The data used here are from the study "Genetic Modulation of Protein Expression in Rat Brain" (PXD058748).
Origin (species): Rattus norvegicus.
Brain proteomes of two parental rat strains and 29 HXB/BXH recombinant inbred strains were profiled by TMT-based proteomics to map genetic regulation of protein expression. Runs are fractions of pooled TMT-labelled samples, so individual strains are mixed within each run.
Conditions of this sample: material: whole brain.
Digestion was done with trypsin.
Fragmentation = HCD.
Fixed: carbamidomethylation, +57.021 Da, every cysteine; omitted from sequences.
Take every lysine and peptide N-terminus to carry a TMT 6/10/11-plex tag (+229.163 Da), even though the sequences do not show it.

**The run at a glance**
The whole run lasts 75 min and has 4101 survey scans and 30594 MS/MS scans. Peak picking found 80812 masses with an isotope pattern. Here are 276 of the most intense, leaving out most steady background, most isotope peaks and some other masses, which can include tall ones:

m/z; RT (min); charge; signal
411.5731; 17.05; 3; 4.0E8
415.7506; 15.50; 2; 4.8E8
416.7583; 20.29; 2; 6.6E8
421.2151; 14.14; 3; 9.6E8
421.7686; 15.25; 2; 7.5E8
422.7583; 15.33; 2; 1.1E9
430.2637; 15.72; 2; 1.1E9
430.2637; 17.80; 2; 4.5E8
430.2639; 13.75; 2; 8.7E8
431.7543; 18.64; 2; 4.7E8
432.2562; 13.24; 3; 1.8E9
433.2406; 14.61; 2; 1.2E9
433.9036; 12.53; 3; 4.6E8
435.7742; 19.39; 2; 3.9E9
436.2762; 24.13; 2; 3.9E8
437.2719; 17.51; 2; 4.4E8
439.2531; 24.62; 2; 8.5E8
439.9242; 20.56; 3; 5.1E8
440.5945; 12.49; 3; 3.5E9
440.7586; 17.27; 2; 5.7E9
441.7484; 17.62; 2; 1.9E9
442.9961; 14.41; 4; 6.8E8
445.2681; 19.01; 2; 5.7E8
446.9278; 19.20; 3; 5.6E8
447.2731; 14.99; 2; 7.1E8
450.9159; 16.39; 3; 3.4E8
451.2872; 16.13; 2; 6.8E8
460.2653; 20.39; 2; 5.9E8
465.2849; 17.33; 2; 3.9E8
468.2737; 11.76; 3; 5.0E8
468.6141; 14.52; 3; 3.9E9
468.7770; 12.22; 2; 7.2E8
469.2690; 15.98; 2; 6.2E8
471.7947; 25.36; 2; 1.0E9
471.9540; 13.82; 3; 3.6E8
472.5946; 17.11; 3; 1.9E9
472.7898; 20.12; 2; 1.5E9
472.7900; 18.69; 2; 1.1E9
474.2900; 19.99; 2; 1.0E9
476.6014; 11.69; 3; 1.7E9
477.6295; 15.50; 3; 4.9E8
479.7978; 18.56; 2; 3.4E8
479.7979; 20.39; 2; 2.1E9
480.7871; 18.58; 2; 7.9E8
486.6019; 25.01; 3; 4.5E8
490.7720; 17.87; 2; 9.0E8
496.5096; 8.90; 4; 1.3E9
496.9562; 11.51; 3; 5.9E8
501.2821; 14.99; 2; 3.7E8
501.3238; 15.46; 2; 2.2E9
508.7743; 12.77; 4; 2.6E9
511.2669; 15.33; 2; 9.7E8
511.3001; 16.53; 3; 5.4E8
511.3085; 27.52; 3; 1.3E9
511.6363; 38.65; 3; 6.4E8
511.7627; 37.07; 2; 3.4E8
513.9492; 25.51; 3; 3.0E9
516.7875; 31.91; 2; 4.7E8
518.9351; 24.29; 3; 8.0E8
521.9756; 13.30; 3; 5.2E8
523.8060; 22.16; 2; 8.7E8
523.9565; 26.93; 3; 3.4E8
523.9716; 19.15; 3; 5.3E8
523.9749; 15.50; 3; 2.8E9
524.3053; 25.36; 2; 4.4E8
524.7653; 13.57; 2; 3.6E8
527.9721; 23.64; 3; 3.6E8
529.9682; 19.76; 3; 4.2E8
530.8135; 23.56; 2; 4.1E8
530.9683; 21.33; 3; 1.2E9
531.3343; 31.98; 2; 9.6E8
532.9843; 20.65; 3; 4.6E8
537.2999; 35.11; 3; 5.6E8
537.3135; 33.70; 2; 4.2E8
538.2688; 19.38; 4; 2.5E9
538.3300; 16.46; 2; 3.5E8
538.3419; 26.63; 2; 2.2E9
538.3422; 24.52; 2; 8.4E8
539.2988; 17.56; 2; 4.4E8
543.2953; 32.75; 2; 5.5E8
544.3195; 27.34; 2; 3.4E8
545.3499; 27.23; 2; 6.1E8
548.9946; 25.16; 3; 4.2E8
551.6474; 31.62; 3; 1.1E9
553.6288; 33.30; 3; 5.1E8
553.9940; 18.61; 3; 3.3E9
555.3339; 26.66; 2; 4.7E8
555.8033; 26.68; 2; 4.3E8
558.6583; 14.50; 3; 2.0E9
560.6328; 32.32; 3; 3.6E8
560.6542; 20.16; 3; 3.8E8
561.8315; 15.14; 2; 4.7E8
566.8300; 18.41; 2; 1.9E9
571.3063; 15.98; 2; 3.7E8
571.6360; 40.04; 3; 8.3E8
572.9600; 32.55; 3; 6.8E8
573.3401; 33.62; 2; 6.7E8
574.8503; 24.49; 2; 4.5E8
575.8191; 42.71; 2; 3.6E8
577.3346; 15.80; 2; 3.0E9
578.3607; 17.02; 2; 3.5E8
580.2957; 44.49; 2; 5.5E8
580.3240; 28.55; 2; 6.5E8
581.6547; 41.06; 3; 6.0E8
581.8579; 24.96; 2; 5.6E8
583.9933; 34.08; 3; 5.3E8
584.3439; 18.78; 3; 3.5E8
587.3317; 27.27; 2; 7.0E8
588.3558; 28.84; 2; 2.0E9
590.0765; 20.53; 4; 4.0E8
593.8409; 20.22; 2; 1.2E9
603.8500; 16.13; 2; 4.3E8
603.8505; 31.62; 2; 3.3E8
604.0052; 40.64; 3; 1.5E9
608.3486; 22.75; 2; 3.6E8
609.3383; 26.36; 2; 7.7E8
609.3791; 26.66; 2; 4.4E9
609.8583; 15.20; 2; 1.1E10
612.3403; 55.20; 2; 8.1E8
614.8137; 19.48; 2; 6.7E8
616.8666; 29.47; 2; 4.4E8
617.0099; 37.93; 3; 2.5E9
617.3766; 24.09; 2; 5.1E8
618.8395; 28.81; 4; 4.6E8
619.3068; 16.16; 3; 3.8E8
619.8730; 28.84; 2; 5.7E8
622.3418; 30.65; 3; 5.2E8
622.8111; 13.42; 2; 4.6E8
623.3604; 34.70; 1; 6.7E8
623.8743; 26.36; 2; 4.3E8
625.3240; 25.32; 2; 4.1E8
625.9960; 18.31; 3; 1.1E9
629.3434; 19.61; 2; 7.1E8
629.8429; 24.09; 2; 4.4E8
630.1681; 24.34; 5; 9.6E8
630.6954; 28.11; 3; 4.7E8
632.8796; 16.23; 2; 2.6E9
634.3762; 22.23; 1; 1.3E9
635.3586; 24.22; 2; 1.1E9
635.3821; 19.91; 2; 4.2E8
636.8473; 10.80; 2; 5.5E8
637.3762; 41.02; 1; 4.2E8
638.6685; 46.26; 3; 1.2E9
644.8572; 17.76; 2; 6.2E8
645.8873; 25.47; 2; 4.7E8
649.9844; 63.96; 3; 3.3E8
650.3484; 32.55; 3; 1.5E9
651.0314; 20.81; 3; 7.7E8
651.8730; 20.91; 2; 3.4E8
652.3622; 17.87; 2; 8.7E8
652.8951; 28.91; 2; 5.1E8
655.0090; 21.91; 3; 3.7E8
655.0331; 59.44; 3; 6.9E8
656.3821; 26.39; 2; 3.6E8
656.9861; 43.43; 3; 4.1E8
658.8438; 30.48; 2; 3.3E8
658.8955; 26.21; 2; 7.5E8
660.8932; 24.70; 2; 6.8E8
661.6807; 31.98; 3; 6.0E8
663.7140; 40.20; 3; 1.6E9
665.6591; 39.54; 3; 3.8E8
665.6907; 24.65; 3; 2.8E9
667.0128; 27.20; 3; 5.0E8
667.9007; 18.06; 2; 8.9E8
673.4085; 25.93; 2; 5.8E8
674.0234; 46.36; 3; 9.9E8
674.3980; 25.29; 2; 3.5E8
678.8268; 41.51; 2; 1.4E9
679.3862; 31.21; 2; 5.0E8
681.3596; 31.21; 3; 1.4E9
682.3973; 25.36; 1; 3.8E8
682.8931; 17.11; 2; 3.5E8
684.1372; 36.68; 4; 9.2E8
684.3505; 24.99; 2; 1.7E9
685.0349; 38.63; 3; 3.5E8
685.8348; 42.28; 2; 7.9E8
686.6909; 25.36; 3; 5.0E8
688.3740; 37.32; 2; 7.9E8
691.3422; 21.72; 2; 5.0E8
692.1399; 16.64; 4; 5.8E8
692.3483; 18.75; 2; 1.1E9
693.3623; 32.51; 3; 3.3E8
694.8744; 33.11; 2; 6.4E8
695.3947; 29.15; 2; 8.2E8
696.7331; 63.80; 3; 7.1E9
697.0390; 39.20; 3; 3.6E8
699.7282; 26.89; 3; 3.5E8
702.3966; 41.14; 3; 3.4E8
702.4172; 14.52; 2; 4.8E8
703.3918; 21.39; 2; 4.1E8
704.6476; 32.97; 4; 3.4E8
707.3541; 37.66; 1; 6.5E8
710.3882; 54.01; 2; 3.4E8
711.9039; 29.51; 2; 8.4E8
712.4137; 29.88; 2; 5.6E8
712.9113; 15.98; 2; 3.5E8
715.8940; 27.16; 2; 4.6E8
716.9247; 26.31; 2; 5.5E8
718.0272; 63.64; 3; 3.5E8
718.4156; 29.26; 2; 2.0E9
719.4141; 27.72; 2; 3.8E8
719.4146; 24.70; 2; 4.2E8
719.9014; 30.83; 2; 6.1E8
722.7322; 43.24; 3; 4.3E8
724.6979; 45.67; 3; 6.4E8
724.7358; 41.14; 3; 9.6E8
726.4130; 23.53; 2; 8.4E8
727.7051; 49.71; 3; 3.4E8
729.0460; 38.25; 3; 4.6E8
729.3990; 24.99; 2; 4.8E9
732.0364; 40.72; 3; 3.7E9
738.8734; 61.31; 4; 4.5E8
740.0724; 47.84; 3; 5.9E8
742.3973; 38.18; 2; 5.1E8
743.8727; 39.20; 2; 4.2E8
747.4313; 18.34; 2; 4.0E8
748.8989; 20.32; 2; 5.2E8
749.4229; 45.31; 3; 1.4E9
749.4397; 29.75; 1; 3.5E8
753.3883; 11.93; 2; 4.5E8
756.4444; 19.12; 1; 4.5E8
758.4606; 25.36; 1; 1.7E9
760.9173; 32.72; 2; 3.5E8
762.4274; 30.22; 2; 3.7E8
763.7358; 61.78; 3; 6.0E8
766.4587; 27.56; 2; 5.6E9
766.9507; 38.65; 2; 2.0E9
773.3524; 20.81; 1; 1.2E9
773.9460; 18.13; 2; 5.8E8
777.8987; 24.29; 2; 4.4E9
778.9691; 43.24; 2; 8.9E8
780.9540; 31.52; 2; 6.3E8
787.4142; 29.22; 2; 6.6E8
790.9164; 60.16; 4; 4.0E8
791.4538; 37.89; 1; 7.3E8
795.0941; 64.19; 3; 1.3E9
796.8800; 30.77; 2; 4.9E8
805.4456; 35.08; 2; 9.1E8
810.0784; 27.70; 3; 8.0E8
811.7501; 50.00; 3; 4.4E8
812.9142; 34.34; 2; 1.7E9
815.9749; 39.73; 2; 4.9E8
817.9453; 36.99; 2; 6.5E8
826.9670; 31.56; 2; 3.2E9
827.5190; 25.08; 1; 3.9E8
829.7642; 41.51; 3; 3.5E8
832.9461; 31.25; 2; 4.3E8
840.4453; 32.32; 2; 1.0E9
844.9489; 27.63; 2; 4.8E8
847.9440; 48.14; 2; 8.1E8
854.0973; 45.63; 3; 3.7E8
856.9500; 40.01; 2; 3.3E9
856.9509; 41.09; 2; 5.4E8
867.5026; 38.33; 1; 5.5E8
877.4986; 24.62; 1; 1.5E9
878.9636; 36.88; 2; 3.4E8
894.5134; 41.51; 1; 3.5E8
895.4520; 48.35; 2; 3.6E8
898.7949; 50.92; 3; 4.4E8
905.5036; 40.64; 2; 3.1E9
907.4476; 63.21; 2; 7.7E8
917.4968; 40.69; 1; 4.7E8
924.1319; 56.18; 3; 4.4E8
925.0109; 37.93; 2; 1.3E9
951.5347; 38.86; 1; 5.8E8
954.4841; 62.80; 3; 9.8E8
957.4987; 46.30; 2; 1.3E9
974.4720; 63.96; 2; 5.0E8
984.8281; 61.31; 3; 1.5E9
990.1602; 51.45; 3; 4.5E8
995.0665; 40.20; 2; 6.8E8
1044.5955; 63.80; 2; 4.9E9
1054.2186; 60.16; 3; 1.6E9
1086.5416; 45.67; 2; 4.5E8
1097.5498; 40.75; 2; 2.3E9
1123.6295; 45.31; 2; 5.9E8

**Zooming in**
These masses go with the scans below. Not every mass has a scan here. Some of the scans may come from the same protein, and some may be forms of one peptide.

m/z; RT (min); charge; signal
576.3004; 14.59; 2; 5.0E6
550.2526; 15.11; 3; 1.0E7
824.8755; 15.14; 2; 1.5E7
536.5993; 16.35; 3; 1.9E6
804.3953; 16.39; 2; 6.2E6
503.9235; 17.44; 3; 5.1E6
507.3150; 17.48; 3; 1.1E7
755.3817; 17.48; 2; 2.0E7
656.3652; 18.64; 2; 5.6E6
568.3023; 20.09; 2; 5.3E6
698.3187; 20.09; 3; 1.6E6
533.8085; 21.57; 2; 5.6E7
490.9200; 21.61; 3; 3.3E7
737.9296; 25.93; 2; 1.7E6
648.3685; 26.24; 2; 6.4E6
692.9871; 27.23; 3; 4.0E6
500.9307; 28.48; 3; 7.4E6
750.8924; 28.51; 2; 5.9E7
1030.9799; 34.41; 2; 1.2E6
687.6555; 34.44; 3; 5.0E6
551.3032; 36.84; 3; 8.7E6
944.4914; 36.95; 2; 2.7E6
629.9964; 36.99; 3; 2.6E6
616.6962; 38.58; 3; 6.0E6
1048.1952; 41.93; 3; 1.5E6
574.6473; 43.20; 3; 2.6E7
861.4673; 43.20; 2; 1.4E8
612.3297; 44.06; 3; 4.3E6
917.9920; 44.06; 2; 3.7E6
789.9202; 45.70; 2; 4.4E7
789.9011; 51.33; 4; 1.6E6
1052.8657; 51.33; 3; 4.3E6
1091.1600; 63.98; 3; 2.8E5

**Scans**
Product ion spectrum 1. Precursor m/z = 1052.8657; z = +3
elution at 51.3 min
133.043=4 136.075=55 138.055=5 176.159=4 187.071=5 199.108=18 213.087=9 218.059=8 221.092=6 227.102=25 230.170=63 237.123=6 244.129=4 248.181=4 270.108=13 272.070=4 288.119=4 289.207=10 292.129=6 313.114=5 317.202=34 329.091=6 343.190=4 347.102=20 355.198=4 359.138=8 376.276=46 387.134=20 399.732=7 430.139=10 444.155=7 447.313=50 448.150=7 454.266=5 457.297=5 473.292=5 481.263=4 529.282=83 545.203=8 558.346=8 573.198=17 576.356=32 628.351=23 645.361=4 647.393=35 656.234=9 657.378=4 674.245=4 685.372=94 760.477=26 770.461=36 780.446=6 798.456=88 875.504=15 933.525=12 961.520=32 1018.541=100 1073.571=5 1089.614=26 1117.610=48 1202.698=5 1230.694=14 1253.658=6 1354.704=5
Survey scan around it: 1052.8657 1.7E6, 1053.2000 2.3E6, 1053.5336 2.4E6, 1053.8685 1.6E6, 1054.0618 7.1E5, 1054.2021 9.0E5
Likeliest peptide: SPDVGLYGVIPECGETYQSDLAEAK
Est. probability: 99%
Fragment assignments:
  133.043 imm C(cam)
  136.075 imm Y
  187.071 internal GE
  199.108 internal PE-CO
  213.087 internal PD
  218.059 internal CG
  221.092 internal YG
  227.102 internal PE
  230.170 whole tag
  270.108 internal GET-H2O
  288.119 internal GET
  289.207 a1
  292.129 internal YQ
  317.202 b1
  329.091 internal ECG-H2O
  347.102 internal ECG
  376.276 y1
  387.134 internal PEC
  444.155 internal PECG
  447.313 y2
  448.150 internal CGET
  529.282 b3
  558.346 y3-H2O
  573.198 internal PECGE
  576.356 y3
  628.351 b4
  647.393 y4
  657.378 a5
  674.245 internal PECGET
  685.372 b5
  760.477 y5
  770.461 a6
  780.446 b6-H2O
  798.456 b6
  875.504 y6
  933.525 a7
  961.520 b7
  1018.541 b8
  1073.571 y8-NH3
  1089.614 a9
  1117.610 b9
  1202.698 a10
  1230.694 b10
  1253.658 y9
  1354.704 y10

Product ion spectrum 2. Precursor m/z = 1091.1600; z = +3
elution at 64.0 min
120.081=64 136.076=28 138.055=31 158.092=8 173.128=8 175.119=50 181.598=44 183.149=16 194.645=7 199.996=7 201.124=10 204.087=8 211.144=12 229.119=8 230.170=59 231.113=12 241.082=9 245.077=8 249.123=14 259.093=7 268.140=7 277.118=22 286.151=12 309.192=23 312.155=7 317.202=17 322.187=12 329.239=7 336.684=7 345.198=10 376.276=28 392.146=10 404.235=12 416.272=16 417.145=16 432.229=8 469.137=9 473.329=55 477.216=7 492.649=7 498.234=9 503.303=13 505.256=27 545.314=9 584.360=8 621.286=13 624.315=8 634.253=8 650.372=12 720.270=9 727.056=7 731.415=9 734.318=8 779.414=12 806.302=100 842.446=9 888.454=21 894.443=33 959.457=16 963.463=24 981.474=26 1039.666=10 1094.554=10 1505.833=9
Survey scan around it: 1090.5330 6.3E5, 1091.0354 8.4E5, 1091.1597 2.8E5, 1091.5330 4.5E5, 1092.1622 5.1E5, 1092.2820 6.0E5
Likeliest peptide: SVSFEDSLFEECYFEDVTSSNTFFR
Est. probability: 90%
Fragment assignments:
  120.081 imm F
  136.076 imm Y
  158.092 y1-NH3
  175.119 y1
  230.170 whole tag
  317.202 b1
  322.187 y2
  392.146 internal FED
  416.272 b2
  503.303 b3
  650.372 b4
  779.414 b5
  894.443 b6
  959.457 y8
  963.463 b7-H2O
  981.474 b7
  1094.554 b8

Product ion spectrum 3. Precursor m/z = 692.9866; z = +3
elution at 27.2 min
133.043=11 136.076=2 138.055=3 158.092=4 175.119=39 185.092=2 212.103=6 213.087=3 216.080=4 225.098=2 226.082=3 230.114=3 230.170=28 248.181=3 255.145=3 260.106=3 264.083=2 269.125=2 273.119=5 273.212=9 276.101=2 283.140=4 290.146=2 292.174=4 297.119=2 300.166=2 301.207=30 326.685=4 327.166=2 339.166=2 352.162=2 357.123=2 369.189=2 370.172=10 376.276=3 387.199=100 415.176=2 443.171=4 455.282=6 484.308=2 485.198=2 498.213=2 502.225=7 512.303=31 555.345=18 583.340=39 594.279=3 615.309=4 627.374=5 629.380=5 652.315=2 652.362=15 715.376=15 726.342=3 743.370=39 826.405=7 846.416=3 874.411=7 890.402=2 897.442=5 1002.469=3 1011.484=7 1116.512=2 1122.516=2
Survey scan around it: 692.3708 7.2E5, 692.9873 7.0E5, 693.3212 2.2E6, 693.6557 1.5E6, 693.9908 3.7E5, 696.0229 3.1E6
Likeliest peptide: APGGACMQNAM[+15.9949]QLDPDR
Est. probability: 98%
Fragment assignments:
  133.043 imm C(cam)
  158.092 y1-NH3
  175.119 y1
  185.092 internal DP-CO
  212.103 internal PGG
  213.087 internal DP
  230.170 whole tag
  260.106 internal MQ
  273.119 y2-NH3
  273.212 a1
  276.101 internal M[+15.9949]Q
  283.140 internal PGGA
  290.146 y2
  301.207 b1
  369.189 y3-H2O
  370.172 y3-NH3
  387.199 y3
  443.171 internal PGGAC
  455.282 b3
  484.308 a4
  485.198 y4-NH3
  502.225 y4
  512.303 b4
  555.345 a5
  583.340 b5
  615.309 y5
  715.376 a6
  726.342 y6-NH3
  743.370 b6
  826.405 y7-CH4SO
  846.416 a7
  874.411 b7
  890.402 y7
  897.442 y8-CH4SO
  1002.469 b8
  1011.484 y9-CH4SO
  1116.512 b9

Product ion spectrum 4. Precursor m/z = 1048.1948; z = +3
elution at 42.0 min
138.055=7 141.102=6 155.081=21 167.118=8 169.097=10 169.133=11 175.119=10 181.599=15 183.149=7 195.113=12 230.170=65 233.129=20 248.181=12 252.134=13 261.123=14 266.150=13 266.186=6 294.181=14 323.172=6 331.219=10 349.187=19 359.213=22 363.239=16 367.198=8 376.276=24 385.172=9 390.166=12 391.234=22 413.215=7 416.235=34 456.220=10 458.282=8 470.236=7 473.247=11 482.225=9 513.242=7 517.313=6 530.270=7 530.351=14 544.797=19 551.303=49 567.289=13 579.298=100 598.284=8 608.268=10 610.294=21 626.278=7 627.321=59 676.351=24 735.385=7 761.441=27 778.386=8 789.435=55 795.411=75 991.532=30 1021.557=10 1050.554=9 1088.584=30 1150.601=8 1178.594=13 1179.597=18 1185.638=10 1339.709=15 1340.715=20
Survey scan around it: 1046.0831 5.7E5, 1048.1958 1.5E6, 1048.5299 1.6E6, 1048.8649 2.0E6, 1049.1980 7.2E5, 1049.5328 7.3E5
Likeliest peptide: EGYPLPYEPPATDGSPGPPPVPAPGPGSGR
Est. probability: 99%
Fragment assignments:
  141.102 internal PA-CO
  155.081 internal PG
  167.118 internal PP-CO
  169.097 internal PA
  175.119 y1
  195.113 internal PP
  230.170 whole tag
  233.129 internal YP-CO
  252.134 internal PGP
  261.123 internal YP
  266.150 internal PPA
  294.181 internal PPV
  323.172 internal PAPG
  331.219 a1
  349.187 internal PGPP
  359.213 b1
  367.198 internal PPAT
  385.172 internal PATD
  390.166 internal PYE
  391.234 internal PPPV
  416.235 b2
  456.220 y5-NH3
  473.247 y5
  482.225 internal PPATD
  513.242 y6-NH3
  530.270 y6
  544.797 y12²⁺
  551.303 a3
  579.298 b3
  610.294 y7-NH3
  627.321 y7
  676.351 b4
  761.441 a5
  778.386 y9-NH3
  789.435 b5
  795.411 y9
  991.532 y11
  1088.584 y12
  1150.601 a8
  1178.594 b8
  1179.597 b8 isotope
  1185.638 y13
  1339.709 y15
  1340.715 y15 isotope

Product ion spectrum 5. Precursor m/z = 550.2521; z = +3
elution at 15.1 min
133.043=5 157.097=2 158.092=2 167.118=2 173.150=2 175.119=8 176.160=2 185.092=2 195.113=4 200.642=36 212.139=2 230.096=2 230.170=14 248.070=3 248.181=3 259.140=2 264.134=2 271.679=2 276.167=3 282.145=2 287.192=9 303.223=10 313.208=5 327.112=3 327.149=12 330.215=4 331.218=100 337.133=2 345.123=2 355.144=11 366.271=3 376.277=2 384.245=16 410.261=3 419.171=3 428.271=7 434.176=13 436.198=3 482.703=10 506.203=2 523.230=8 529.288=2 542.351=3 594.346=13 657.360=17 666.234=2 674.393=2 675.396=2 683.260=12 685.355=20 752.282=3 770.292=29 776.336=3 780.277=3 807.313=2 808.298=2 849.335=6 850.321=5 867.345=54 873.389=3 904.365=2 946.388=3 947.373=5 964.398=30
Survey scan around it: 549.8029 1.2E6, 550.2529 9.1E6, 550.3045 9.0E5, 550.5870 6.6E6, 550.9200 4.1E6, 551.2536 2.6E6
Likeliest peptide: TPPCPPSCSCTR
Est. probability: 99%
Fragment assignments:
  133.043 imm C(cam)
  157.097 internal PS-CO
  158.092 y1-NH3
  167.118 internal PP-CO
  175.119 y1
  185.092 internal PS
  195.113 internal PP
  230.170 whole tag
  248.070 internal SC
  259.140 y2-NH3
  264.134 internal PPS-H2O
  276.167 y2
  282.145 internal PPS
  303.223 a1
  327.112 internal PSC-H2O
  331.218 b1
  345.123 internal PSC
  355.144 internal PPC
  410.261 b2-H2O
  419.171 y3-NH3
  428.271 b2
  434.176 y7²⁺
  436.198 y3
  482.703 y8²⁺
  506.203 y4-NH3
  523.230 y4
  657.360 a4
  666.234 y5-NH3
  683.260 y5
  685.355 b4
  752.282 y6-H2O
  770.292 y6
  849.335 y7-H2O
  850.321 y7-NH3
  867.345 y7
  946.388 y8-H2O
  947.373 y8-NH3
  964.398 y8

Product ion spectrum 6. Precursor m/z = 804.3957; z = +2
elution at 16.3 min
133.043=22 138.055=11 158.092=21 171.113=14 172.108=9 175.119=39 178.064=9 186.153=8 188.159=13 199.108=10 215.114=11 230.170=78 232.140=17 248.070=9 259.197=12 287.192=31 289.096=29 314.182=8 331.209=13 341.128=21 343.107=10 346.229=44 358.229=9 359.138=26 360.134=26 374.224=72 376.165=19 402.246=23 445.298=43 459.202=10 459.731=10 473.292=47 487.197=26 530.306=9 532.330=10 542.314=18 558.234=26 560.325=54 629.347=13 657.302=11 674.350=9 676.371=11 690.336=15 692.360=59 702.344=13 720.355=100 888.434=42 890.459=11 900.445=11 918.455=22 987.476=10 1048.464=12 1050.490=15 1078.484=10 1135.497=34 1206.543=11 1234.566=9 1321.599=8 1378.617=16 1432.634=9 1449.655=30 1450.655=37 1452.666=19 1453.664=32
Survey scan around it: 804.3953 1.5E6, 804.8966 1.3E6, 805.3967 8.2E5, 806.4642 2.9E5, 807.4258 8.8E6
Likeliest peptide: GSVSCPTCQAVGR
Est. probability: 99%
Fragment assignments:
  133.043 imm C(cam)
  158.092 y1-NH3
  171.113 internal AV
  175.119 y1
  199.108 internal PT
  215.114 y2-NH3
  230.170 whole tag
  232.140 y2
  248.070 internal SC
  259.197 a1
  287.192 b1
  289.096 internal CQ
  314.182 y3-NH3
  331.209 y3
  341.128 internal CPT-H2O
  346.229 a2
  359.138 internal CPT
  360.134 internal CQA
  374.224 b2
  402.246 y4
  445.298 a3
  459.202 internal CQAV
  473.292 b3
  487.197 internal PTCQ
  530.306 y5
  532.330 a4
  542.314 b4-H2O
  558.234 internal PTCQA
  560.325 b4
  657.302 internal PTCQAV
  690.336 y6
  692.360 a5
  702.344 b5-H2O
  720.355 b5
  888.434 y8
  890.459 a7
  900.445 b7-H2O
  918.455 b7
  1048.464 y9
  1050.490 a8
  1078.484 b8
  1135.497 y10
  1206.543 b9
  1234.566 y11
  1321.599 y12

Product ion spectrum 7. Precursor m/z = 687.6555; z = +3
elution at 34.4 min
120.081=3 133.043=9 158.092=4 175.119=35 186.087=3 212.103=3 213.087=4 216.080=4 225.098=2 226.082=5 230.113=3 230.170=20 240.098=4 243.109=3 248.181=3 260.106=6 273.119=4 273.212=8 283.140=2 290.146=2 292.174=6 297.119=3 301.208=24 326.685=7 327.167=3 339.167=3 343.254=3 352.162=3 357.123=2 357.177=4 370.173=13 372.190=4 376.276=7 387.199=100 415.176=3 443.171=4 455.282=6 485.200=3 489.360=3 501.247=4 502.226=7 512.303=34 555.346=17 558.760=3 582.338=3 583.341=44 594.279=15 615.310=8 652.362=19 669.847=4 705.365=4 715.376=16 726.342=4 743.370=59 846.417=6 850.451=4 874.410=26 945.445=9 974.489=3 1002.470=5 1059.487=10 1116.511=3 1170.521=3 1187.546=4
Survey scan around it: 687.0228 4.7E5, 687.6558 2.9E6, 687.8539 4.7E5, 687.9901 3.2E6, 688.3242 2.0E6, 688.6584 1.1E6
Against scan 3, this peptide measures about 15.99 Da lighter. The peaks in common include that scan's b7, b8, b9, y1, y2, y3, y4 and y5.
Likeliest peptide: APGGACMQNAMQLDPDR
Est. probability: 99%
Fragment assignments:
  133.043 imm C(cam)
  158.092 y1-NH3
  175.119 y1
  186.087 internal NA
  212.103 internal PGG
  213.087 internal DP
  230.170 whole tag
  243.109 internal QN
  260.106 internal MQ
  273.119 y2-NH3
  273.212 a1
  283.140 internal PGGA
  290.146 y2
  301.208 b1
  357.177 internal QLD
  370.173 y3-NH3
  372.190 y6²⁺
  387.199 y3
  443.171 internal PGGAC
  455.282 b3
  485.200 y4-NH3
  502.226 y4
  512.303 b4
  555.346 a5
  583.341 b5
  594.279 y10²⁺
  615.310 y5
  715.376 a6
  726.342 y6-NH3
  743.370 b6
  846.417 a7
  874.410 b7
  945.445 y8
  1002.470 b8
  1059.487 y9
  1116.511 b9
  1170.521 b10-NH3
  1187.546 b10

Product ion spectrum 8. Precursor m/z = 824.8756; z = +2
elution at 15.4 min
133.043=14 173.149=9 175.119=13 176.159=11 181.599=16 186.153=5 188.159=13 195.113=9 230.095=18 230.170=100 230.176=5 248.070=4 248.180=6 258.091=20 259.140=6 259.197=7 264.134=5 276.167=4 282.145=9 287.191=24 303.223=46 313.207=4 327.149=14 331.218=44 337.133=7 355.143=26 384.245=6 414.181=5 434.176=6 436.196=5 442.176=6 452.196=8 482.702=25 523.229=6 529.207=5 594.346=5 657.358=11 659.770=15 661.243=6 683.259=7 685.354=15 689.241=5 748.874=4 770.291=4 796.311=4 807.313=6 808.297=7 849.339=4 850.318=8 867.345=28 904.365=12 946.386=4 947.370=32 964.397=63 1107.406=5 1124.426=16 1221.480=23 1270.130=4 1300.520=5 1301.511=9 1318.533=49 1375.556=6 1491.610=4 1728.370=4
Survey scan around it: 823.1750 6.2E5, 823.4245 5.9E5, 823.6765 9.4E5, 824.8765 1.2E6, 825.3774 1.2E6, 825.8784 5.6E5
Same neutral mass as scan 5, at another charge and at about the same time. Shared peaks include scan 5's y3, y4, y5, y6, y7, y7²⁺, y8 and y8²⁺.
Likeliest peptide: TPPCPPSCSCTR
Est. probability: 99%
Fragment assignments:
  133.043 imm C(cam)
  175.119 y1
  195.113 internal PP
  230.095 internal PC-CO
  230.170 whole tag
  248.070 internal SC
  258.091 internal PC
  259.140 y2-NH3
  264.134 internal PPS-H2O
  276.167 y2
  282.145 internal PPS
  303.223 a1
  331.218 b1
  355.143 internal PPC
  434.176 y7²⁺
  436.196 y3
  442.176 internal CPPS
  452.196 internal PPCP
  482.702 y8²⁺
  523.229 y4
  529.207 internal PPSCS
  657.358 a4
  659.770 y11²⁺
  683.259 y5
  685.354 b4
  689.241 internal PPSCSC
  770.291 y6
  849.339 y7-H2O
  850.318 y7-NH3
  867.345 y7
  946.386 y8-H2O
  947.370 y8-NH3
  964.397 y8
  1107.406 y9-NH3
  1124.426 y9
  1221.480 y10
  1300.520 y11-H2O
  1301.511 y11-NH3
  1318.533 y11

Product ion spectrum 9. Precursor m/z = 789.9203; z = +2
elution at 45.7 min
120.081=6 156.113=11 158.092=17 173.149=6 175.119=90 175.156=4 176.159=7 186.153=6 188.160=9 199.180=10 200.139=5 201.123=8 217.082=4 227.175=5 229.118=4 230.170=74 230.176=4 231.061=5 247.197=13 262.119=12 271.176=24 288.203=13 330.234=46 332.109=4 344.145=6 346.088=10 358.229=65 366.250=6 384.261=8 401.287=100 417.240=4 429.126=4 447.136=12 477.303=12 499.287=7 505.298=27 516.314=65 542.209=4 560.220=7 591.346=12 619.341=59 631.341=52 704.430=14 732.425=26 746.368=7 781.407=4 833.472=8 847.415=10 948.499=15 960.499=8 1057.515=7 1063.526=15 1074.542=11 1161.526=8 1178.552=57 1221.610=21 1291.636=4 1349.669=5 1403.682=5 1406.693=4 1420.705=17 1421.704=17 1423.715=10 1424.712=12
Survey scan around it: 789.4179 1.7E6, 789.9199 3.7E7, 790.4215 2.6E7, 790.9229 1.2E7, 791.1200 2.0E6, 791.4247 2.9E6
Likeliest peptide: QFNLTDDDLLR
Est. probability: 99%
Fragment assignments:
  120.081 imm F
  158.092 y1-NH3
  175.119 y1
  199.180 internal LL-CO
  201.123 internal DL-CO
  217.082 internal TD
  227.175 internal LL
  229.118 internal DL
  230.170 whole tag
  231.061 internal DD
  262.119 internal FN
  271.176 y2-NH3
  288.203 y2
  330.234 a1
  332.109 internal TDD
  344.145 internal DDL
  346.088 internal DDD
  358.229 b1
  384.261 y3-NH3
  401.287 y3
  447.136 internal TDDD
  477.303 a2
  499.287 y4-NH3
  505.298 b2
  516.314 y4
  591.346 a3
  619.341 b3
  631.341 y5
  704.430 a4
  732.425 b4
  746.368 y6
  781.407 prec-NH3²⁺
  833.472 b5
  847.415 y7
  948.499 b6
  960.499 y8
  1057.515 y9-NH3
  1063.526 b7
  1074.542 y9
  1161.526 b8-NH3
  1178.552 b8
  1221.610 y10
  1291.636 b9

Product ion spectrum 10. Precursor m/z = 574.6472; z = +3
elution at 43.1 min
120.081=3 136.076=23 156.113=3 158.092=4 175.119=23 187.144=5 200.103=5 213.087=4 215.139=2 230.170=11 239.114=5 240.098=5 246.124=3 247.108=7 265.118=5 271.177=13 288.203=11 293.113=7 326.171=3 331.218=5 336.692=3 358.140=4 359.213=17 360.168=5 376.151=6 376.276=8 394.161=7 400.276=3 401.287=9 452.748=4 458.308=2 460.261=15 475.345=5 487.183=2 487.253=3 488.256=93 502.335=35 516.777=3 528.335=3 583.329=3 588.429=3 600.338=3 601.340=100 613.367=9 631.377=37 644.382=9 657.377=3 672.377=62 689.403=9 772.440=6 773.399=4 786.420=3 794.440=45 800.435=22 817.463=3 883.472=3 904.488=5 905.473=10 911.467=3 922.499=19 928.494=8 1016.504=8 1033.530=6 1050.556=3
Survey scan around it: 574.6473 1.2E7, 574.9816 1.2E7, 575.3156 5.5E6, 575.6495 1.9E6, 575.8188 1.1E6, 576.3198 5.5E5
Likeliest peptide: EELAQQYETILR
Est. probability: 99%
Fragment assignments:
  136.076 imm Y
  158.092 y1-NH3
  175.119 y1
  187.144 internal TI-CO
  200.103 internal AQ
  215.139 internal TI
  230.170 whole tag
  265.118 internal YE-CO
  271.177 y2-NH3
  288.203 y2
  293.113 internal YE
  331.218 a1
  359.213 b1
  376.151 internal YET-H2O
  394.161 internal YET
  401.287 y3
  452.748 y7-H2O²⁺
  460.261 a2
  488.256 b2
  502.335 y4
  516.777 y8-H2O²⁺
  583.329 b3-H2O
  601.340 b3
  613.367 y5-H2O
  631.377 y5
  644.382 a4
  672.377 b4
  772.440 a5
  794.440 y6
  800.435 b5
  904.488 y7-H2O
  905.473 y7-NH3
  911.467 b6-NH3
  922.499 y7
  928.494 b6
  1033.530 y8-NH3
  1050.556 y8

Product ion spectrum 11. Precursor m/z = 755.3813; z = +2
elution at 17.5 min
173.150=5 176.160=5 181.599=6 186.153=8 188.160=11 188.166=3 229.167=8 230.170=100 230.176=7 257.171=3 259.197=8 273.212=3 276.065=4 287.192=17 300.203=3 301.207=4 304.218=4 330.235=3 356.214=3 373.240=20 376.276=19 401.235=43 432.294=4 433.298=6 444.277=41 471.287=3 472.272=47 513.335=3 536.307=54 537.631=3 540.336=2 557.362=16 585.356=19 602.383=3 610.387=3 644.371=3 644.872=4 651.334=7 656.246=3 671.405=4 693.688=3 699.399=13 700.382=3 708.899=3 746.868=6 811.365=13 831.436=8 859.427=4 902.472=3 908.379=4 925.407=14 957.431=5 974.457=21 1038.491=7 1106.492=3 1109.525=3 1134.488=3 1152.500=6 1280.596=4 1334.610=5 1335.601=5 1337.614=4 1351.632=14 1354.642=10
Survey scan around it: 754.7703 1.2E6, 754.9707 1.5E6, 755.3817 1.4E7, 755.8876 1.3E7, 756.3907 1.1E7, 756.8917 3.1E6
Likeliest peptide: GNALNCDCK
Est. probability: 99%
Fragment assignments:
  230.170 whole tag
  259.197 a1
  276.065 internal CD
  287.192 b1
  373.240 a2
  376.276 y1
  401.235 b2
  444.277 a3
  472.272 b3
  536.307 y2
  557.362 a4
  585.356 b4
  651.334 y3
  671.405 a5
  699.399 b5
  746.868 prec-NH3²⁺
  811.365 y4
  831.436 a6
  859.427 b6
  908.379 y5-NH3
  925.407 y5
  957.431 b7-NH3
  974.457 b7
  1038.491 y6
  1106.492 a8
  1109.525 y7
  1134.488 b8

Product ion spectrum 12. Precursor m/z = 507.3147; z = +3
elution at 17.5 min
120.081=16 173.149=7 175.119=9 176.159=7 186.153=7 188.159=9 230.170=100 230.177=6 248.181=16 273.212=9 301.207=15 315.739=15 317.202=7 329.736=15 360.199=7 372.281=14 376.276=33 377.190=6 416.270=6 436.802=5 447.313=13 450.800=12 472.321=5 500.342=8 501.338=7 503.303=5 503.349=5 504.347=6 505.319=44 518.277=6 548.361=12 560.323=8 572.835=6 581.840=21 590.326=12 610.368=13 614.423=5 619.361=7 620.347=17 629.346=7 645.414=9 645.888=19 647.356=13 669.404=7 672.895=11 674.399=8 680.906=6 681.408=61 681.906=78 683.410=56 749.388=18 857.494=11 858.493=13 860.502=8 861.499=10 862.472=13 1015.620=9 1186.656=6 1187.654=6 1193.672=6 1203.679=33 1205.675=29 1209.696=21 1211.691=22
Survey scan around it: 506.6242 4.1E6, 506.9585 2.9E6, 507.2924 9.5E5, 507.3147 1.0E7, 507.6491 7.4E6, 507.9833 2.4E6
Likeliest peptide: AKIEDEK
Est. probability: 99%
Fragment assignments:
  230.170 whole tag
  273.212 a1
  301.207 b1
  329.736 b2²⁺
  376.276 y1
  450.800 b4²⁺
  505.319 y2
  572.835 b6²⁺
  610.368 y6²⁺
  620.347 y3
  749.388 y4
  862.472 y5
  1015.620 b5

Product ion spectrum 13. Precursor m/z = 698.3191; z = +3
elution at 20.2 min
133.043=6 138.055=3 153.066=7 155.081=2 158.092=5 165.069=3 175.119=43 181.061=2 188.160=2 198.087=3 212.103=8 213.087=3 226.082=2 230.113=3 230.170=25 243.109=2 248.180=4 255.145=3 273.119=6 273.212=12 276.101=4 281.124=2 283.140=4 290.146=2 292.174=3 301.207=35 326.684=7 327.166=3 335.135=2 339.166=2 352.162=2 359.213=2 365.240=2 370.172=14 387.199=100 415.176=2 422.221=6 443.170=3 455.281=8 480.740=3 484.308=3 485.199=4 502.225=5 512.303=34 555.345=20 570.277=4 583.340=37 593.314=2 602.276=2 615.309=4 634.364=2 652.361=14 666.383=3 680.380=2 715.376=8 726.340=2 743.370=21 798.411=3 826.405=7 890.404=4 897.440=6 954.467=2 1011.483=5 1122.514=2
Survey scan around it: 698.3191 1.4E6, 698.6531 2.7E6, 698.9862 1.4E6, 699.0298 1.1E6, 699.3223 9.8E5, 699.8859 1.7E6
Compared with scan 3, this peptide measures about 16.00 Da heavier. The peaks in common include scan 3's b4, b5, b6, y1, y2, y3, y4 and y5. Moved by the same mass: scan 3's b7 to 890.404.
Likeliest peptide: APGGACM[+15.9949]QNAM[+15.9949]QLDPDR
Est. probability: 99%
Fragment assignments:
  133.043 imm C(cam)
  155.081 internal PG
  158.092 y1-NH3
  175.119 y1
  212.103 internal PGG
  213.087 internal DP
  230.170 whole tag
  243.109 internal QN
  273.119 y2-NH3
  273.212 a1
  276.101 internal M[+15.9949]Q
  283.140 internal PGGA
  290.146 y2
  301.207 b1
  370.172 y3-NH3
  387.199 y3
  443.170 internal PGGAC
  455.281 b3
  484.308 a4
  485.199 y4-NH3
  502.225 y4
  512.303 b4
  555.345 a5
  570.277 y10-CH4SO²⁺
  583.340 b5
  602.276 y10²⁺
  615.309 y5
  715.376 a6
  726.340 y6-NH3
  743.370 b6
  826.405 y7-CH4SO
  890.404 b7
  897.440 y8-CH4SO
  954.467 b8-CH4SO
  1011.483 y9-CH4SO

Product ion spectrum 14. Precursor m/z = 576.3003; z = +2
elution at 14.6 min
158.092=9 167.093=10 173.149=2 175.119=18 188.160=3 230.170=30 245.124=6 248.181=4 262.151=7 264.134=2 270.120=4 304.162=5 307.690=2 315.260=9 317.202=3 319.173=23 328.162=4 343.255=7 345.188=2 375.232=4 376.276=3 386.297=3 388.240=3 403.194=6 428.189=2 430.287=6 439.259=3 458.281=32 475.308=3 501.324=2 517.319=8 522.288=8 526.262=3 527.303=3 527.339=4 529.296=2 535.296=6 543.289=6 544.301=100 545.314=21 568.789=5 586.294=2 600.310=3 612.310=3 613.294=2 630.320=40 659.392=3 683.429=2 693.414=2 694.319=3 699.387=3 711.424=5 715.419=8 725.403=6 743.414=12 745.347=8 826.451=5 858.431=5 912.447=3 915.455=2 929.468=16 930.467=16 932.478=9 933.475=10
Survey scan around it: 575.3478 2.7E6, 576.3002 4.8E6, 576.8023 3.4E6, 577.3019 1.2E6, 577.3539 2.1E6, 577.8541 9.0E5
Likeliest peptide: LDSPTM[+15.9949]SR
Est. probability: 99%
Fragment assignments:
  158.092 y1-NH3
  175.119 y1
  230.170 whole tag
  245.124 y2-NH3
  262.151 y2
  315.260 a1
  343.255 b1
  345.188 y3-CH4SO
  430.287 a2
  458.281 b2
  517.319 a3
  527.303 b3-H2O
  543.289 y5-CH4SO
  544.301 prec-CH4SO²⁺
  545.314 b3
  630.320 y6-CH4SO
  694.319 y6
  715.419 a5
  725.403 b5-H2O
  743.414 b5
  745.347 y7-CH4SO
  826.451 b6-CH4SO

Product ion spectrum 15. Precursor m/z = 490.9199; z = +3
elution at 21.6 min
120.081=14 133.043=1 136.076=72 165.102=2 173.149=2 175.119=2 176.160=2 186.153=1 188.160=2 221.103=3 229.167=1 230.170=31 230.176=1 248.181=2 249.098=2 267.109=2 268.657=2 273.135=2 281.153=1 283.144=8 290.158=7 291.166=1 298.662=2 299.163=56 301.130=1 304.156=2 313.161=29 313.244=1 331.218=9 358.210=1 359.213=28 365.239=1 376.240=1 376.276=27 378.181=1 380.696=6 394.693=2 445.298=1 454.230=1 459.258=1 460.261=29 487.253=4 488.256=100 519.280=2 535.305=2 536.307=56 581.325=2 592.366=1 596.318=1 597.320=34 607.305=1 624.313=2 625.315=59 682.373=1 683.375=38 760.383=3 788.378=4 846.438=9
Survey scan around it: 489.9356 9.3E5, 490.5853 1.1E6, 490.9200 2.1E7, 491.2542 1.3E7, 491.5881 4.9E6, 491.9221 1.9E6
Likeliest peptide: EEHYFCK
Est. probability: 99%
Fragment assignments:
  120.081 imm F
  133.043 imm C(cam)
  136.076 imm Y
  230.170 whole tag
  249.098 internal EH-H2O
  267.109 internal EH
  268.657 y2²⁺
  273.135 internal HY-CO
  301.130 internal HY
  304.156 b3-H2O²⁺
  313.161 b3²⁺
  331.218 a1
  359.213 b1
  376.276 y1
  394.693 b4²⁺
  460.261 a2
  488.256 b2
  519.280 y2-NH3
  536.307 y2
  597.320 a3
  607.305 b3-H2O
  625.315 b3
  683.375 y3
  760.383 a4
  788.378 b4
  846.438 y4

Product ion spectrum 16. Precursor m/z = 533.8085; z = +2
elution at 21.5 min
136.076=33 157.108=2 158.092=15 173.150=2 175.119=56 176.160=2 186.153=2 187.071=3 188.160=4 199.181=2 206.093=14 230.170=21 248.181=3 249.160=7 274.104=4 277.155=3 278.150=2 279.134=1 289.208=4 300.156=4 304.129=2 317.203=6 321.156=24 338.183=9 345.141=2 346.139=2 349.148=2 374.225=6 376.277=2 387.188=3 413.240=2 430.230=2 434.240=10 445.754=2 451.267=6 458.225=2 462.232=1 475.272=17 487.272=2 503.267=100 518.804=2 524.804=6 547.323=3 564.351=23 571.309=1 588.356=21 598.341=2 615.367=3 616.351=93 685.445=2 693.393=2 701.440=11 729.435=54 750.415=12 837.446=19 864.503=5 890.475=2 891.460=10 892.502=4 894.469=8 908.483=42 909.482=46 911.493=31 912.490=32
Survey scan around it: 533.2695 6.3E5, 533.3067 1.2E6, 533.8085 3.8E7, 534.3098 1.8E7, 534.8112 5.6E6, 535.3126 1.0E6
Likeliest peptide: SGEILYR
Est. probability: 99%
Fragment assignments:
  136.076 imm Y
  157.108 y1-H2O
  158.092 y1-NH3
  175.119 y1
  187.071 internal GE
  230.170 whole tag
  249.160 internal LY-CO
  277.155 internal LY
  289.208 a1
  300.156 internal GEI
  317.203 b1
  321.156 y2-NH3
  338.183 y2
  374.225 b2
  413.240 internal GEIL
  434.240 y3-NH3
  451.267 y3
  475.272 a3
  503.267 b3
  524.804 prec-H2O²⁺
  547.323 y4-NH3
  564.351 y4
  588.356 a4
  598.341 b4-H2O
  616.351 b4
  693.393 y5
  701.440 a5
  729.435 b5
  750.415 y6
  864.503 a6
  892.502 b6

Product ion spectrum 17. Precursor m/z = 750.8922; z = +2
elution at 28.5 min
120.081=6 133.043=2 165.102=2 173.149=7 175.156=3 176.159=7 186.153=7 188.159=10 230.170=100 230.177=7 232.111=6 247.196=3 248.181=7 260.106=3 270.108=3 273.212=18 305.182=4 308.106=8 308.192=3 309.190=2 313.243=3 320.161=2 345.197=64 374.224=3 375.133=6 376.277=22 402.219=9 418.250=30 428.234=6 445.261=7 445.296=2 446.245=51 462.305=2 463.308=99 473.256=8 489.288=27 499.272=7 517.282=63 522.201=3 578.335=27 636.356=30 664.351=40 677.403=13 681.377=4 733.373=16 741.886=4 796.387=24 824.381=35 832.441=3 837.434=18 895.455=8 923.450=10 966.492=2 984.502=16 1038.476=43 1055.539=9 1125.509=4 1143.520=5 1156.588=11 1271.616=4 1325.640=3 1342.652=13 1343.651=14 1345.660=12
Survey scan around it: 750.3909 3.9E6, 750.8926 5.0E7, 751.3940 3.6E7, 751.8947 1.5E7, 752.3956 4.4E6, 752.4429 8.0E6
Likeliest peptide: DTAFCVDSK
Est. probability: 99%
Fragment assignments:
  120.081 imm F
  133.043 imm C(cam)
  230.170 whole tag
  232.111 internal CV-CO
  260.106 internal CV
  308.106 internal FC
  320.161 internal TAF
  345.197 b1
  375.133 internal CVD
  376.277 y1
  418.250 a2
  428.234 b2-H2O
  445.296 y2-H2O
  446.245 b2
  463.308 y2
  489.288 a3
  499.272 b3-H2O
  517.282 b3
  522.201 internal FCVD
  578.335 y3
  636.356 a4
  664.351 b4
  677.403 y4
  741.886 prec-H2O²⁺
  796.387 a5
  824.381 b5
  837.434 y5
  895.455 a6
  923.450 b6
  966.492 y6-H2O
  984.502 y6
  1038.476 b7
  1055.539 y7
  1125.509 b8
  1156.588 y8

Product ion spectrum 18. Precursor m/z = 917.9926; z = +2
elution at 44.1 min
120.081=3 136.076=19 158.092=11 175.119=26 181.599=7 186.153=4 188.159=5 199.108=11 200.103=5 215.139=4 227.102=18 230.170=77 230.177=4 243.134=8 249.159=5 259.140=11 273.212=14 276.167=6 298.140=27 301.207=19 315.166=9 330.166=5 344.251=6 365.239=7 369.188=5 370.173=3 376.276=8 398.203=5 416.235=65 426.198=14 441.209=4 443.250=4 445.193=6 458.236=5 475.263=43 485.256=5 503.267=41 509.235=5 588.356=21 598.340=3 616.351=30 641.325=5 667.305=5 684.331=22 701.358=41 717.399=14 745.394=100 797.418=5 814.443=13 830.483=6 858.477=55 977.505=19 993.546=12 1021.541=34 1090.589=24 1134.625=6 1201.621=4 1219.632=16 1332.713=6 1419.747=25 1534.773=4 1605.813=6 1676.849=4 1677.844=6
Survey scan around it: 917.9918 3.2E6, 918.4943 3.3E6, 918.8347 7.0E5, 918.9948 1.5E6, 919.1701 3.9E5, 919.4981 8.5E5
Likeliest peptide: ADSIEIYIPEAQTR
Est. probability: 99%
Fragment assignments:
  136.076 imm Y
  158.092 y1-NH3
  175.119 y1
  199.108 internal PE-CO
  200.103 internal AQ
  215.139 internal IE-CO
  227.102 internal PE
  230.170 whole tag
  243.134 internal IE
  259.140 y2-NH3
  273.212 a1
  276.167 y2
  298.140 internal PEA
  301.207 b1
  330.166 internal SIE
  416.235 b2
  426.198 internal PEAQ
  443.250 internal SIEI
  445.193 internal DSIE
  458.236 y4-NH3
  475.263 y4
  485.256 b3-H2O
  503.267 b3
  588.356 a4
  598.340 b4-H2O
  616.351 b4
  684.331 y6-NH3
  701.358 y6
  717.399 a5
  745.394 b5
  797.418 y7-NH3
  814.443 y7
  830.483 a6
  858.477 b6
  977.505 y8
  993.546 a7
  1021.541 b7
  1090.589 y9
  1134.625 b8
  1201.621 y10-H2O
  1219.632 y10
  1332.713 y11
  1419.747 y12
  1534.773 y13

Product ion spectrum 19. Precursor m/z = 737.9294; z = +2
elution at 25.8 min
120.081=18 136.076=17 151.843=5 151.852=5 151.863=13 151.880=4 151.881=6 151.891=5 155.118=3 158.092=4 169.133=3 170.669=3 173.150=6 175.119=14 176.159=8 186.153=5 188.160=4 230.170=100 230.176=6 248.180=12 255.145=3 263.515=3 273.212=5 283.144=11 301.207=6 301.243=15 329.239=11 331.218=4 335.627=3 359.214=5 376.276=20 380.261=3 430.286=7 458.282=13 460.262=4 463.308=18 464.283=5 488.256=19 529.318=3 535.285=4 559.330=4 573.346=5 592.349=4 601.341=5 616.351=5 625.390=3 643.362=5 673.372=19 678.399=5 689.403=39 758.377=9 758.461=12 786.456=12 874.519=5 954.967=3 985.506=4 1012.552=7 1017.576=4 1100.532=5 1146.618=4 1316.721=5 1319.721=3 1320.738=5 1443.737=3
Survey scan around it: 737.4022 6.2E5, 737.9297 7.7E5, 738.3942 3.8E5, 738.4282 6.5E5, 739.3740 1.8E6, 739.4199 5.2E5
Likeliest peptide: VETGGLPESK
Est. probability: 99%
Fragment assignments:
  230.170 whole tag
  301.243 a1
  329.239 b1
  376.276 y1
  430.286 a2
  458.282 b2
  463.308 y2
  559.330 b3
  592.349 y3
  616.351 b4
  673.372 b5
  689.403 y4
  758.461 a6
  786.456 b6
  1012.552 b8
  1017.576 y8
  1146.618 y9

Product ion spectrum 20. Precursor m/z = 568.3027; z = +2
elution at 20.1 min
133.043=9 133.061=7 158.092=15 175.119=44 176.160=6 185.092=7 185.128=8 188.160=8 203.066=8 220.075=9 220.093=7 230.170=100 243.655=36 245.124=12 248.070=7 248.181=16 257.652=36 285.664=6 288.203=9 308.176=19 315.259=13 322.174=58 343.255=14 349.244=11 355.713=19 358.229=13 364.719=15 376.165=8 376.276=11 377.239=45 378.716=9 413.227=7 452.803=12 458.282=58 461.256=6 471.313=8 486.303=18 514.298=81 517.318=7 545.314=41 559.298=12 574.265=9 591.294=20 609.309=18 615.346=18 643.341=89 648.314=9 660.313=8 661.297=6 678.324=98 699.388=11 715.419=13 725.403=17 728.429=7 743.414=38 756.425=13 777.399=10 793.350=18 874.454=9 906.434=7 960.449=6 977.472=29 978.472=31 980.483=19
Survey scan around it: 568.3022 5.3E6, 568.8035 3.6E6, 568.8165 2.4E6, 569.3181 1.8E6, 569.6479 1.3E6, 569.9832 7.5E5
Relative to scan 14, the neutral mass is about 16.00 Da lighter. Shared peaks include that scan's b1, b2, b3, b5 and y1. Moved by the same mass: that scan's y6 to 678.324.
Likeliest peptide: LDSPTMSR
Est. probability: 99%
Fragment assignments:
  158.092 y1-NH3
  175.119 y1
  230.170 whole tag
  245.124 y2-NH3
  315.259 a1
  343.255 b1
  376.165 y3-NH3
  458.282 b2
  517.318 a3
  545.314 b3
  559.298 prec-H2O²⁺
  574.265 y5-NH3
  591.294 y5
  660.313 y6-H2O
  661.297 y6-NH3
  678.324 y6
  715.419 a5
  725.403 b5-H2O
  743.414 b5
  793.350 y7
  874.454 b6

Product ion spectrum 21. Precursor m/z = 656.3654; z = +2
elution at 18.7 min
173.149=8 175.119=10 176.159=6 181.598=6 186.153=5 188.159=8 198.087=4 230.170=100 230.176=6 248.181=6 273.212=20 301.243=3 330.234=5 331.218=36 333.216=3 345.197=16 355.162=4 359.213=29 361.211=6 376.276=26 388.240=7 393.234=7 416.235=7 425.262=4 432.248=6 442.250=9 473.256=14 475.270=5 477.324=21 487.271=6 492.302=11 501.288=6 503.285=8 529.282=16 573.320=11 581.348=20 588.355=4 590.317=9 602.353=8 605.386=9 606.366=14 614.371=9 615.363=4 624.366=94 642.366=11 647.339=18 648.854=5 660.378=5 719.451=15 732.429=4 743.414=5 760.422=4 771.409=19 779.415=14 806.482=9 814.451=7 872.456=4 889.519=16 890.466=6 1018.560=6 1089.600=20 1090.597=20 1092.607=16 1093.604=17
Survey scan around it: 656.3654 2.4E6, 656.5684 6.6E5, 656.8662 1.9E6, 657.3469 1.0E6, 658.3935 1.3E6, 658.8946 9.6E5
Likeliest peptide: EM[+15.9949]SLETK
Est. probability: 99%
Fragment assignments:
  230.170 whole tag
  331.218 a1
  359.213 b1
  376.276 y1
  442.250 b2-CH4SO
  477.324 y2
  529.282 b3-CH4SO
  588.355 y3-H2O
  606.366 y3
  624.366 prec-CH4SO²⁺
  642.366 b4-CH4SO
  719.451 y4
  771.409 b5-CH4SO
  806.482 y5
  872.456 b6-CH4SO
  889.519 y6-CH4SO

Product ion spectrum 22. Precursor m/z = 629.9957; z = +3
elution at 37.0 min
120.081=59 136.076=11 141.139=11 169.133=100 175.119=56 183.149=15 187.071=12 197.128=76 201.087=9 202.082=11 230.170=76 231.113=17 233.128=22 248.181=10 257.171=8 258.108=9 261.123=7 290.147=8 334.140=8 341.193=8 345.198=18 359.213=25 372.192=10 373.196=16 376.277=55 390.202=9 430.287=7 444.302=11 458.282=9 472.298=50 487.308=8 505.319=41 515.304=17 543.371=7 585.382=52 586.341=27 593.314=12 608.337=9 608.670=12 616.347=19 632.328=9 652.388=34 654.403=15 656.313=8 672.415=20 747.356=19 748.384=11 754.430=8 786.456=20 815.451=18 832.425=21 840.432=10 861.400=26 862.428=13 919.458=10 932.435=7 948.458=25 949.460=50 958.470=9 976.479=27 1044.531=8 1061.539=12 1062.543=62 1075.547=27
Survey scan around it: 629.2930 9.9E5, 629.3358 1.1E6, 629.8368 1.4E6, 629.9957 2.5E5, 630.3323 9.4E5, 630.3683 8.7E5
Likeliest peptide: DLGTTDSGPYFEK
Est. probability: 99%
Fragment assignments:
  120.081 imm F
  136.076 imm Y
  230.170 whole tag
  345.198 b1
  376.277 y1
  430.287 a2
  458.282 b2
  487.308 a3
  505.319 y2
  515.304 b3
  616.347 b4
  652.388 y3
  815.451 y4
  832.425 b6
  919.458 b7
  958.470 b8-H2O
  976.479 b8

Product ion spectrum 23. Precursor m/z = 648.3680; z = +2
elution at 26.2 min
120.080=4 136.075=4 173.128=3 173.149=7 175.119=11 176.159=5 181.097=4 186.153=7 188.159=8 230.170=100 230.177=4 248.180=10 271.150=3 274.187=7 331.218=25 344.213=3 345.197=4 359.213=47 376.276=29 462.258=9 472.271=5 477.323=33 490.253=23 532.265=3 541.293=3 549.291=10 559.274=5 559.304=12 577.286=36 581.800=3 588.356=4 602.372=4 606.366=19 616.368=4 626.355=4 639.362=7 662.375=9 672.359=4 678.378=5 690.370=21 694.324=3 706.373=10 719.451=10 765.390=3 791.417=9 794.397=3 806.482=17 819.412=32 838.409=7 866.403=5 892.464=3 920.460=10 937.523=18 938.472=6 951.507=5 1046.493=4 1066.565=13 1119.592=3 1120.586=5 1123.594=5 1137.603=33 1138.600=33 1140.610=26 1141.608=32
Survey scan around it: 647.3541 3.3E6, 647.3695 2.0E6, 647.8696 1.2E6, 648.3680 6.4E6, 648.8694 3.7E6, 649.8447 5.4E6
Relative to scan 21, the neutral mass is about 15.99 Da lighter. The peaks in common include that scan's b1, y1, y2, y3, y4 and y5.
Likeliest peptide: EMSLETK
Est. probability: 99%
Fragment assignments:
  230.170 whole tag
  331.218 a1
  359.213 b1
  376.276 y1
  462.258 a2
  477.323 y2
  490.253 b2
  549.291 a3
  559.274 b3-H2O
  577.286 b3
  588.356 y3-H2O
  606.366 y3
  639.362 prec-H2O²⁺
  662.375 a4
  672.359 b4-H2O
  690.370 b4
  719.451 y4
  791.417 a5
  806.482 y5
  819.412 b5
  892.464 a6
  920.460 b6
  937.523 y6

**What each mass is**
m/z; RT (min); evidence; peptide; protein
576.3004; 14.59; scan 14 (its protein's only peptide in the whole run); LDSPTM[+15.9949]SR; Slc9a1 (rests on one peptide)
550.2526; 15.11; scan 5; TPPCPPSCSCTR; Lgi3
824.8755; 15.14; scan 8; TPPCPPSCSCTR; Lgi3
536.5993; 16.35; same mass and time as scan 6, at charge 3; GSVSCPTCQAVGR; Zfp512
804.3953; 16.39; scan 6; GSVSCPTCQAVGR; Zfp512
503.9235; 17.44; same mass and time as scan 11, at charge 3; GNALNCDCK; Lgi3
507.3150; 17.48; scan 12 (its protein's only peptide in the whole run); AKIEDEK; Nap1l1 (rests on one peptide)
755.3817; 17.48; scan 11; GNALNCDCK; Lgi3
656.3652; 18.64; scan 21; EM[+15.9949]SLETK; Zfp512
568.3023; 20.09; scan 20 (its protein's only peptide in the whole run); LDSPTMSR; Slc9a1 (rests on one peptide)
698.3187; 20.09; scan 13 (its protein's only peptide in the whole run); APGGACM[+15.9949]QNAM[+15.9949]QLDPDR; Adprh (rests on one peptide)
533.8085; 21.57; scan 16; SGEILYR; Gbe1
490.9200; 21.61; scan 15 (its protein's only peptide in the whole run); EEHYFCK; Macrod1 (rests on one peptide)
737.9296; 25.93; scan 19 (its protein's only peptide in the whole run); VETGGLPESK; Larp7 (rests on one peptide)
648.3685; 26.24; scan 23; EMSLETK; Zfp512
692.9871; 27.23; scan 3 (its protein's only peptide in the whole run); APGGACMQNAM[+15.9949]QLDPDR; Adprh (rests on one peptide)
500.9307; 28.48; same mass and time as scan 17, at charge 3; DTAFCVDSK; Lgi3
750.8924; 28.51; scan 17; DTAFCVDSK; Lgi3
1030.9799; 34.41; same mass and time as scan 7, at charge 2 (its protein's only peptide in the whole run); APGGACMQNAMQLDPDR; Adprh (rests on one peptide)
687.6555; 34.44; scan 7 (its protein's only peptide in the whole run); APGGACMQNAMQLDPDR; Adprh (rests on one peptide)
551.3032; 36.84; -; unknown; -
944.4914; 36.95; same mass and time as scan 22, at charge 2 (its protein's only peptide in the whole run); DLGTTDSGPYFEK; Tnrc6b (rests on one peptide)
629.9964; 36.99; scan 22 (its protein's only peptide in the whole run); DLGTTDSGPYFEK; Tnrc6b (rests on one peptide)
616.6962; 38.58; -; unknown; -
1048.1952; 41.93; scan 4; EGYPLPYEPPATDGSPGPPPVPAPGPGSGR; Dlgap3
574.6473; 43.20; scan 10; EELAQQYETILR; Sv2a
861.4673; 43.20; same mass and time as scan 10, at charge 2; EELAQQYETILR; Sv2a
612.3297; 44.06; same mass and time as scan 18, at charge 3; ADSIEIYIPEAQTR; Dlgap3 (or a close relative)
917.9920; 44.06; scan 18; ADSIEIYIPEAQTR; Dlgap3 (or a close relative)
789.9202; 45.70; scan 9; QFNLTDDDLLR; Gbe1
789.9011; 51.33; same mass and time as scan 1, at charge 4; SPDVGLYGVIPECGETYQSDLAEAK; Iqgap1
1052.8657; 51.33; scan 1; SPDVGLYGVIPECGETYQSDLAEAK; Iqgap1
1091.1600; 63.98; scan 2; SVSFEDSLFEECYFEDVTSSNTFFR; Sv2a

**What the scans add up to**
- Scans 2 and 10: 2 peptides of Synaptic vesicle glycoprotein 2A (Sv2a, Q02563). These scans cover residues 146-157 and 523-547 of its 742 residues.
- Scans 4 and 18: 2 peptides of Disks large-associated protein 3 (Dlgap3, P97838). These scans cover residues 739-768 and 963-976 of its 977 residues. 1 of the peptides could also come from a close relative.
- Scans 5, 8, 11 and 17: 3 peptides of Leucine-rich repeat LGI family, member 3 (Lgi3, D3ZN61). These scans cover residues 36-56 and 169-177 of its 548 residues.
- Scans 6, 21 and 23: 2 peptides of Zinc finger protein 512 (Zfp512, A0A8I6A0X6). These scans cover residues 170-182 and 329-335 of its 562 residues.
- Scans 9 and 16: 2 peptides of 1,4-alpha-glucan branching enzyme (Gbe1, A0A0G2JTB2). These scans cover residues 150-156 and 591-601 of its 727 residues.